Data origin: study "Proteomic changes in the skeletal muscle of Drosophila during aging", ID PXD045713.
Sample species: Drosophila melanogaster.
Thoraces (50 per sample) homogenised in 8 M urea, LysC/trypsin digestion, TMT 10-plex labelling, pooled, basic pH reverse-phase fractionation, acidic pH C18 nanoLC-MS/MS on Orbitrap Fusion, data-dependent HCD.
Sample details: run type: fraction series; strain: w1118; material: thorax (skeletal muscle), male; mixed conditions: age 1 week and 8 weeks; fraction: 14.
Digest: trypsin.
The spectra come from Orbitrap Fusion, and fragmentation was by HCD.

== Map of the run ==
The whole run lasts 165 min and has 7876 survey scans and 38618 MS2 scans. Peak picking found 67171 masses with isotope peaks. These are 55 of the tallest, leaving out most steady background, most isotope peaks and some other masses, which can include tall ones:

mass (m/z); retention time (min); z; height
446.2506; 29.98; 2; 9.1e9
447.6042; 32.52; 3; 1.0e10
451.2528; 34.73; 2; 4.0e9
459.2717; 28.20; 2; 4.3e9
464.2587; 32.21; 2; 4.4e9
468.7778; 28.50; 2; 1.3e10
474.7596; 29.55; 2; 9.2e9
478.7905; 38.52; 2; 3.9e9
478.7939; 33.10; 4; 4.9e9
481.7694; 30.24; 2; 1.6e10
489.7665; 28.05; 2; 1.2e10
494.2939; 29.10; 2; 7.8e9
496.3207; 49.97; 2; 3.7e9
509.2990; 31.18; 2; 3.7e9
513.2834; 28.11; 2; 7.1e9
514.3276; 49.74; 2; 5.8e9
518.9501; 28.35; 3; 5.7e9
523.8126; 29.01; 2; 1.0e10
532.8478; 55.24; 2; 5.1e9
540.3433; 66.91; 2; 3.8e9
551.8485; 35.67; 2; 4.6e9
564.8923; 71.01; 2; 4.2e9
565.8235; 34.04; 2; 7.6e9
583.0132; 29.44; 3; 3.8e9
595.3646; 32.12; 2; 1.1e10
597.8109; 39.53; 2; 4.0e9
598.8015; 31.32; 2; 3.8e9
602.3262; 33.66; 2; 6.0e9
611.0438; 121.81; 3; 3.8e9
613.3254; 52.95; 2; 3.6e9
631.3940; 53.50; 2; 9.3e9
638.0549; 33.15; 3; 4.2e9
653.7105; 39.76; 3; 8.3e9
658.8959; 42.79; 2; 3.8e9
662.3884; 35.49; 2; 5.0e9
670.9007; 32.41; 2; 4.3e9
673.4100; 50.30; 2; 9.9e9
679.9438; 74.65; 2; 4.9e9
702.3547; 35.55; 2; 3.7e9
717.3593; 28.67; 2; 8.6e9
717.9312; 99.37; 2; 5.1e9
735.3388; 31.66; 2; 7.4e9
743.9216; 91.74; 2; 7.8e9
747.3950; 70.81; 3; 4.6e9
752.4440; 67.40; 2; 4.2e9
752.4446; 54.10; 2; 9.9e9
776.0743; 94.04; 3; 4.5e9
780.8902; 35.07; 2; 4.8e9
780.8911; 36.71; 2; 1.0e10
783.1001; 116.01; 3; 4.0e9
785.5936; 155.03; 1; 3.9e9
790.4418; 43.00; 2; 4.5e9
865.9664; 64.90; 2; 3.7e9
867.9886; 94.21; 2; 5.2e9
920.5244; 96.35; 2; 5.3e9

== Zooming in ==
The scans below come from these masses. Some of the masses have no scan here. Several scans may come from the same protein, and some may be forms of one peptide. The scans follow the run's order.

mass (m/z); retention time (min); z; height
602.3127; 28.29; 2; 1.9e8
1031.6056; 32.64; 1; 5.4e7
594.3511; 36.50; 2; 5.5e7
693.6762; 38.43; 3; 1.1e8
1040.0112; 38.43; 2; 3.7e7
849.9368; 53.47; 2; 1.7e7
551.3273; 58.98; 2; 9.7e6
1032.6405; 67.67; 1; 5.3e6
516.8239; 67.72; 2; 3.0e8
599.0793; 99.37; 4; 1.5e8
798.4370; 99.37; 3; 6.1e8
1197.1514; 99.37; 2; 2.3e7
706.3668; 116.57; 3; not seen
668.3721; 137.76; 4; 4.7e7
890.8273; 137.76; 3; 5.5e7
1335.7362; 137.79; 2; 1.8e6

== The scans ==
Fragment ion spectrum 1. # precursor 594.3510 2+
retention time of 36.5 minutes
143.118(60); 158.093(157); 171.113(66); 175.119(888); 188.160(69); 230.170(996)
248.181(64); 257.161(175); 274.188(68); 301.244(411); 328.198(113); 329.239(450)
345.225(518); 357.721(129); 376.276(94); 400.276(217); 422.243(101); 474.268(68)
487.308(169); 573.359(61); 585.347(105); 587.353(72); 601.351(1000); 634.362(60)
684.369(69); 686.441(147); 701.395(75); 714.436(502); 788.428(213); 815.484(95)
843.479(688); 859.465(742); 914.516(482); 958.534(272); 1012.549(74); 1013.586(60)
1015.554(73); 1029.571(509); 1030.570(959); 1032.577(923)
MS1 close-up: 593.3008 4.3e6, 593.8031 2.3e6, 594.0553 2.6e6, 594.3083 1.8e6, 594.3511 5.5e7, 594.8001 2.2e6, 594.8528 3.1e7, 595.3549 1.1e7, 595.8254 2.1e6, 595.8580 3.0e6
Proposed peptide: [+229.1629]-VASNIEAVR (0.99)
What each peak is:
  143.118 int(AV-CO)
  158.093 y1-NH3
  171.113 int(AV)
  175.119 y1
  230.170 tag ion
  257.161 y2-NH3
  274.188 y2
  301.244 a1
  328.198 y3-NH3
  329.239 b1
  345.225 y3
  400.276 b2
  474.268 y4
  487.308 b3
  573.359 a4
  585.347 precursor-H2O^2
  587.353 y5
  601.351 b4
  684.369 y6-NH3
  686.441 a5
  701.395 y6
  714.436 b5
  788.428 y7
  815.484 a6
  843.479 b6
  859.465 y8
  914.516 b7
  1013.586 b8

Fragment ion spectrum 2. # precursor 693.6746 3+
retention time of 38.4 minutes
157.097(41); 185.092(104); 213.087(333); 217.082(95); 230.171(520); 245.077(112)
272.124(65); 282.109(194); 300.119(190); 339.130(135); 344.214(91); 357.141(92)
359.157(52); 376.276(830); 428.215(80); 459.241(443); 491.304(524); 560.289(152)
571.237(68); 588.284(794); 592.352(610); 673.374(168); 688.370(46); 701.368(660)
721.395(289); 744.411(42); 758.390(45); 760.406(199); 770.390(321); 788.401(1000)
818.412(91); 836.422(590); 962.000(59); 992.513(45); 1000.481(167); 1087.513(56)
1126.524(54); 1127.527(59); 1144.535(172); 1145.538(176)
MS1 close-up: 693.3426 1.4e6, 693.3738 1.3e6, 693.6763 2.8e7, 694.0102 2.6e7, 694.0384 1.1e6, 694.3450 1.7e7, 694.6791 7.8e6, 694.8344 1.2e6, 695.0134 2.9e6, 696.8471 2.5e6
Proposed peptide: [+229.1629]-NDELSPDSGVDETDK[+229.1629] (0.99)
What each peak is:
  157.097 int(GV)
  185.092 int(SP)
  213.087 int(PD)
  217.082 int(TD)
  230.171 tag ion
  245.077 int(DE)
  272.124 int(GVD)
  282.109 int(SPD-H2O)
  300.119 int(SPD)
  344.214 b1
  357.141 int(PDSG)
  359.157 int(DSGV)
  376.276 y1
  459.241 b2
  491.304 y2
  560.289 a3
  571.237 int(PDSGVD)
  588.284 b3
  592.352 y3
  673.374 a4
  701.368 b4
  721.395 y4
  760.406 a5
  770.390 b5-H2O
  788.401 b5
  818.412 y5-H2O
  836.422 y5
  992.513 y7
  1000.481 b7
  1087.513 b8
  1126.524 b9-H2O
  1127.527 b9-H2O+i
  1144.535 b9
  1145.538 b9+i

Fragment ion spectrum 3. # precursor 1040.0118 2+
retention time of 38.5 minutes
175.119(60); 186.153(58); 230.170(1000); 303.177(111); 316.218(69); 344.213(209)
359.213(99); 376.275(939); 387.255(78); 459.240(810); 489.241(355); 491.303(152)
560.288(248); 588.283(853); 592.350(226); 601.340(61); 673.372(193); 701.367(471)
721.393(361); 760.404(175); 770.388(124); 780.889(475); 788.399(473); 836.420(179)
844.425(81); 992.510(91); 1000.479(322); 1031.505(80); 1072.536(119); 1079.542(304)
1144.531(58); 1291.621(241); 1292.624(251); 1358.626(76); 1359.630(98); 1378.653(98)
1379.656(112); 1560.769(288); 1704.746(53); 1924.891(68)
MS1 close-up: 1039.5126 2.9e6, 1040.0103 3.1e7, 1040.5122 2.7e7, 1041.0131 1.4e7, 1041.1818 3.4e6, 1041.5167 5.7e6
Same neutral mass as scan 2, at another charge and at about the same time. Shared peaks include that scan's b7, b9, y1, y2, y3, y4, y5 and y7.
Proposed peptide: [+229.1629]-NDELSPDSGVDETDK[+229.1629] (0.99)
What each peak is:
  230.170 tag ion
  316.218 a1
  344.213 b1
  376.275 y1
  459.240 b2
  491.303 y2
  560.288 a3
  588.283 b3
  592.350 y3
  673.372 a4
  701.367 b4
  721.393 y4
  760.404 a5
  770.388 b5-H2O
  788.399 b5
  836.420 y5
  992.510 y7
  1000.479 b7
  1031.505 precursor-NH3^2
  1079.542 y8
  1144.531 b9
  1291.621 y10
  1292.624 y10+i
  1358.626 b11
  1359.630 b11+i
  1378.653 y11
  1379.656 y11+i

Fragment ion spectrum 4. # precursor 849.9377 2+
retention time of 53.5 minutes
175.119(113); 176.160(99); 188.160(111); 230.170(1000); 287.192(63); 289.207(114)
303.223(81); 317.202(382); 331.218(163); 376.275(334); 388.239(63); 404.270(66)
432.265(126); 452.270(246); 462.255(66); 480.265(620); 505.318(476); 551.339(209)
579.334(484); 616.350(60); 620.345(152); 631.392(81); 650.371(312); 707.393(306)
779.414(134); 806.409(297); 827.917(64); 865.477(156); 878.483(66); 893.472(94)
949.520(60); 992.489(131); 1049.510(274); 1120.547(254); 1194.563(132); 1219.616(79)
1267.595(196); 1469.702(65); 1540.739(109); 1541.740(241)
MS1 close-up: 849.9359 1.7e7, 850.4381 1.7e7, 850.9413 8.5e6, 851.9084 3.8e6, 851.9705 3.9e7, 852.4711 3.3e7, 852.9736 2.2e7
Proposed peptide: [+229.1629]-SYVAGWGEDEK[+229.1629] (0.99)
What each peak is:
  230.170 tag ion
  289.207 a1
  317.202 b1
  376.275 y1
  452.270 a2
  462.255 b2-H2O
  480.265 b2
  505.318 y2
  551.339 a3
  579.334 b3
  620.345 y3
  650.371 b4
  707.393 b5
  806.409 y5
  865.477 a6
  893.472 b6
  992.489 y6
  1049.510 y7
  1120.547 y8
  1194.563 b9
  1219.616 y9

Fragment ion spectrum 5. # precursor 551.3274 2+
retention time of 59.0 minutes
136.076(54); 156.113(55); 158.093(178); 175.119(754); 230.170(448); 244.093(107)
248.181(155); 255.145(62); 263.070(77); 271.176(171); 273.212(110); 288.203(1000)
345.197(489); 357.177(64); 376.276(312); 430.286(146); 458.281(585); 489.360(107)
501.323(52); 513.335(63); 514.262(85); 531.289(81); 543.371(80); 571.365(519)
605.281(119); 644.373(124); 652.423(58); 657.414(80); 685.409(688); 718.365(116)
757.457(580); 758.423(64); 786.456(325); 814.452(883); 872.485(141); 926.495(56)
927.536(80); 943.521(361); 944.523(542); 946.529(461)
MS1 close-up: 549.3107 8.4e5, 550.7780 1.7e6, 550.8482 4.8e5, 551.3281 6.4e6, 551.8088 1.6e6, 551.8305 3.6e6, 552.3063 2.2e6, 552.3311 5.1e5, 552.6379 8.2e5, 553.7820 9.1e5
Proposed peptide: [+229.1629]-DLINELR (0.99)
What each peak is:
  158.093 y1-NH3
  175.119 y1
  230.170 tag ion
  244.093 int(NE)
  271.176 y2-NH3
  288.203 y2
  345.197 b1
  357.177 int(INE)
  430.286 a2
  458.281 b2
  514.262 y4-NH3
  531.289 y4
  543.371 a3
  571.365 b3
  644.373 y5
  657.414 a4
  685.409 b4
  757.457 y6
  786.456 a5
  814.452 b5
  927.536 b6

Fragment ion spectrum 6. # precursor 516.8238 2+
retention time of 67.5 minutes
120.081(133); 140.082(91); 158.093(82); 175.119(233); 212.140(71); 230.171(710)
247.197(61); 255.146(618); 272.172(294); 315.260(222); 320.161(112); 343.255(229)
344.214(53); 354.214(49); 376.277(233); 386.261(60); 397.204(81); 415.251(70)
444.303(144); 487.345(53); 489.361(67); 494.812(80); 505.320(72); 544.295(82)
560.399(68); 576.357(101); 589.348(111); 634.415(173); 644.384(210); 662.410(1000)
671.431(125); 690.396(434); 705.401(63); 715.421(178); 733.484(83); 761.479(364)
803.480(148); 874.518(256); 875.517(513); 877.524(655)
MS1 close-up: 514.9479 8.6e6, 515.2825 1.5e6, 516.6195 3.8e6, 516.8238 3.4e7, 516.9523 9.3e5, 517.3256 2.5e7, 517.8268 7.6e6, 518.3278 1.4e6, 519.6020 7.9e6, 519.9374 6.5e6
Proposed peptide: [+229.1629]-ITAFVPR (0.95)
What each peak is:
  120.081 immonium F
  158.093 y1-NH3
  175.119 y1
  230.171 tag ion
  255.146 y2-NH3
  272.172 y2
  315.260 a1
  320.161 int(TAF)
  343.255 b1
  354.214 y3-NH3
  444.303 b2
  487.345 a3
  589.348 y5
  634.415 a4
  662.410 b4
  690.396 y6
  733.484 a5
  761.479 b5

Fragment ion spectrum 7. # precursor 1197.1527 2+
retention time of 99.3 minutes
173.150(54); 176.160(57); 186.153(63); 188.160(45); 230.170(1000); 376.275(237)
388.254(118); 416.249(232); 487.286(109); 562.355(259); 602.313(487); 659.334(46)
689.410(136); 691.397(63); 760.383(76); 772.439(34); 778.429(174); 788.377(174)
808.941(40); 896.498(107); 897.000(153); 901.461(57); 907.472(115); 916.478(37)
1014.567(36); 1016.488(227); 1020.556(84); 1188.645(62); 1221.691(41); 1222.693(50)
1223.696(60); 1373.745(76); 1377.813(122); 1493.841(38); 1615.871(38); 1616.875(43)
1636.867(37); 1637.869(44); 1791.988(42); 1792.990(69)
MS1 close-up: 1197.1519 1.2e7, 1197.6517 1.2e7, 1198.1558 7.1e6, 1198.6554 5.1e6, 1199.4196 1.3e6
Proposed peptide: [+229.1629]-WADGEIDK[+229.1629]IESEWK[+229.1629] (0.99)
What each peak is:
  230.170 tag ion
  376.275 y1
  388.254 a1
  416.249 b1
  487.286 b2
  562.355 y2
  602.313 b3
  659.334 b4
  689.410 y7^2
  691.397 y3
  760.383 a5
  778.429 y4
  788.377 b5
  896.498 y11^2
  897.000 y11^2+i
  901.461 b6
  907.472 y5
  916.478 b12^2
  1016.488 b7
  1020.556 y6
  1188.645 precursor-NH3^2
  1373.745 b8
  1377.813 y7
  1615.871 b10
  1616.875 b10+i
  1791.988 y11
  1792.990 y11+i

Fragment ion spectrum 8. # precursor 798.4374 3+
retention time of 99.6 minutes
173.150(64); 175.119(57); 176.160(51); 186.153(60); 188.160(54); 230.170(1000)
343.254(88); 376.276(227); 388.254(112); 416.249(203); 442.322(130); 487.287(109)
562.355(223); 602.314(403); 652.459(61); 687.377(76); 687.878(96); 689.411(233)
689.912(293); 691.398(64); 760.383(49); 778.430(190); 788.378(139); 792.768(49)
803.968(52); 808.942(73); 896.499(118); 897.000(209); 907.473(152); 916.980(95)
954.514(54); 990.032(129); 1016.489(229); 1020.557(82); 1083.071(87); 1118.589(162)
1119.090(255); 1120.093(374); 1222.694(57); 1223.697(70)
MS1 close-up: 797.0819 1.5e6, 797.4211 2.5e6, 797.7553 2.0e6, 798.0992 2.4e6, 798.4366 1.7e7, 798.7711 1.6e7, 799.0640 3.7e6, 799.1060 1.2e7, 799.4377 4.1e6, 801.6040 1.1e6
Same neutral mass as scan 7, at another charge and at about the same time. Shared peaks include that scan's y1, y2, y3, y4, y5, y6, y7^2 and y11^2.
Proposed peptide: [+229.1629]-WADGEIDK[+229.1629]IESEWK[+229.1629] (0.99)
What each peak is:
  230.170 tag ion
  376.276 y1
  388.254 a1
  416.249 b1
  487.287 b2
  562.355 y2
  602.314 b3
  687.377 b8^2
  687.878 b8^2+i
  689.411 y7^2
  689.912 y7^2+i
  691.398 y3
  760.383 a5
  778.430 y4
  788.378 b5
  792.768 precursor-NH3^3
  896.499 y11^2
  897.000 y11^2+i
  907.473 y5
  1016.489 b7
  1020.557 y6

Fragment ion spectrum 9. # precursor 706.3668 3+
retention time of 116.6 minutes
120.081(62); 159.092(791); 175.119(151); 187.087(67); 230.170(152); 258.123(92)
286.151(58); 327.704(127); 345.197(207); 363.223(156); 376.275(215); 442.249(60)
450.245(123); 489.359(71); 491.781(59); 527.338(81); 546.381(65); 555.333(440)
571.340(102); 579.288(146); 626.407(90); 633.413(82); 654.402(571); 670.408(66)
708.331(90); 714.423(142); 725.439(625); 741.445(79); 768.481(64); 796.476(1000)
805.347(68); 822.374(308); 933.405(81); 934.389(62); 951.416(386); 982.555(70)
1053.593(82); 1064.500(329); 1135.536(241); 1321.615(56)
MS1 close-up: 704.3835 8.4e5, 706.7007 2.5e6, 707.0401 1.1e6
Proposed peptide: [+229.1629]-DPLVAAWAIENEEFQR (0.99)
What each peak is:
  120.081 immonium F
  159.092 immonium W
  175.119 y1
  230.170 tag ion
  258.123 int(AW)
  286.151 y2-NH3
  345.197 b1
  442.249 b2
  450.245 y3
  527.338 a3
  555.333 b3
  579.288 y4
  626.407 a4
  654.402 b4
  708.331 y5
  725.439 b5
  768.481 a6
  796.476 b6
  805.347 y6-NH3
  822.374 y6
  933.405 y7-H2O
  934.389 y7-NH3
  951.416 y7
  982.555 b7
  1053.593 b8
  1064.500 y8
  1135.536 y9
  1321.615 y10

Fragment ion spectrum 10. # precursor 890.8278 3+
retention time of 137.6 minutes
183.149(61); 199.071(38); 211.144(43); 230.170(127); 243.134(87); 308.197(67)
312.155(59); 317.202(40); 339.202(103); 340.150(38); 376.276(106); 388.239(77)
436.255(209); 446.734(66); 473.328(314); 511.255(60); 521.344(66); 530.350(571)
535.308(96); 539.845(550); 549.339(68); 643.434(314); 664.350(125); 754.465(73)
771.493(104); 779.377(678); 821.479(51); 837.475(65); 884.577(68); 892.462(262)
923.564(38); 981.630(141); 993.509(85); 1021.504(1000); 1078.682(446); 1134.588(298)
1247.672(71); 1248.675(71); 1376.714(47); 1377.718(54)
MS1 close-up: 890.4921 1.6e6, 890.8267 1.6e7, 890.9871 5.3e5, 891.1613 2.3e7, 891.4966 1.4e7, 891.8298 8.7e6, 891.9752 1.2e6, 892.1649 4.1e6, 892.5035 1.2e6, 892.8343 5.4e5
Proposed peptide: [+229.1629]-SAFEDLEILESEPPLQLGPK[+229.1629] (0.99)
What each peak is:
  183.149 int(PL-CO)
  211.144 int(PL)
  230.170 tag ion
  243.134 int(LE)
  308.197 int(PPL)
  317.202 b1
  339.202 int(PLQ)
  376.276 y1
  388.239 b2
  436.255 int(PPLQ)
  473.328 y2
  530.350 y3
  535.308 b3
  539.845 y8^2
  549.339 int(PPLQL)
  643.434 y4
  664.350 b4
  754.465 y5-NH3
  771.493 y5
  779.377 b5
  884.577 y6
  892.462 b6
  981.630 y7
  993.509 a7
  1021.504 b7
  1078.682 y8
  1134.588 b8
  1247.672 b9
  1248.675 b9+i
  1376.714 b10
  1377.718 b10+i

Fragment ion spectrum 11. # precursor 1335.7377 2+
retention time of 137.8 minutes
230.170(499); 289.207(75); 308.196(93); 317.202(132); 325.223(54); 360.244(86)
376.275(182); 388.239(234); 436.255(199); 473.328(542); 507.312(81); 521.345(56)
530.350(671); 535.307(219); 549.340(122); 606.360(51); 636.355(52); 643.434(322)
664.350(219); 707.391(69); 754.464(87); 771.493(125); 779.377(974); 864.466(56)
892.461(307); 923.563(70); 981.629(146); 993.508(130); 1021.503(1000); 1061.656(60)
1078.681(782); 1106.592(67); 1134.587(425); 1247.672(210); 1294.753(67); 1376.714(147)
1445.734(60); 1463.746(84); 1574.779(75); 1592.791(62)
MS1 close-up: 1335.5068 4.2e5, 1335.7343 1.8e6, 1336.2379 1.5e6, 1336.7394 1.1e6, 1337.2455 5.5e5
The same neutral mass as scan 10, at another charge and at about the same time. Recurring here: that scan's b10, y1, y2, y3, y4, y5, y7 and y8.
Proposed peptide: [+229.1629]-SAFEDLEILESEPPLQLGPK[+229.1629] (0.99)
What each peak is:
  230.170 tag ion
  289.207 a1
  308.196 int(PPL)
  317.202 b1
  360.244 a2
  376.275 y1
  388.239 b2
  436.255 int(PPLQ)
  473.328 y2
  507.312 a3
  530.350 y3
  535.307 b3
  549.340 int(PPLQL)
  606.360 int(PPLQLG)
  636.355 a4
  643.434 y4
  664.350 b4
  754.464 y5-NH3
  771.493 y5
  779.377 b5
  864.466 a6
  892.461 b6
  981.629 y7
  993.508 a7
  1021.503 b7
  1061.656 y8-NH3
  1078.681 y8
  1106.592 a8
  1134.587 b8
  1247.672 b9
  1294.753 y10
  1376.714 b10
  1445.734 b11-H2O
  1463.746 b11
  1574.779 b12-H2O
  1592.791 b12

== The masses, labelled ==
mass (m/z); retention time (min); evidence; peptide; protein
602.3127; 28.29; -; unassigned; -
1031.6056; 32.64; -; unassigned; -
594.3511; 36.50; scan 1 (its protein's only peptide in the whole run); [+229.1629]-VASNIEAVR; mgl (rests on one peptide)
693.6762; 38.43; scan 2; [+229.1629]-NDELSPDSGVDETDK[+229.1629]; Gbs-76A
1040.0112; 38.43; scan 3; [+229.1629]-NDELSPDSGVDETDK[+229.1629]; Gbs-76A
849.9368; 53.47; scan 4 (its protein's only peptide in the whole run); [+229.1629]-SYVAGWGEDEK[+229.1629]; CG9649 protein (A4V9W2) (rests on one peptide)
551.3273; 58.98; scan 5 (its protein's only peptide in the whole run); [+229.1629]-DLINELR; mbo (rests on one peptide)
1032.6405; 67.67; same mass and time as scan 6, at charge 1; [+229.1629]-ITAFVPR; RpS23
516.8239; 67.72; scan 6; [+229.1629]-ITAFVPR; RpS23
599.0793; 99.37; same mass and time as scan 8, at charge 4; [+229.1629]-WADGEIDK[+229.1629]IESEWK[+229.1629]; ATPsynB
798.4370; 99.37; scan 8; [+229.1629]-WADGEIDK[+229.1629]IESEWK[+229.1629]; ATPsynB
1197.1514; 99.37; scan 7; [+229.1629]-WADGEIDK[+229.1629]IESEWK[+229.1629]; ATPsynB
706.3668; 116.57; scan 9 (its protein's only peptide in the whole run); [+229.1629]-DPLVAAWAIENEEFQR; kibra (rests on one peptide)
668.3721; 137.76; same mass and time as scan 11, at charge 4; [+229.1629]-SAFEDLEILESEPPLQLGPK[+229.1629]; Gbs-76A
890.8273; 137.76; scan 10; [+229.1629]-SAFEDLEILESEPPLQLGPK[+229.1629]; Gbs-76A
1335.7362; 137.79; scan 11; [+229.1629]-SAFEDLEILESEPPLQLGPK[+229.1629]; Gbs-76A

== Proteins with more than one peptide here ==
- Scans 2, 3, 10 and 11: 2 peptides of Glycogen-binding subunit 76A (Gbs-76A, Q9VVY3). These scans cover residues 372-386 and 485-504 of its 681 residues.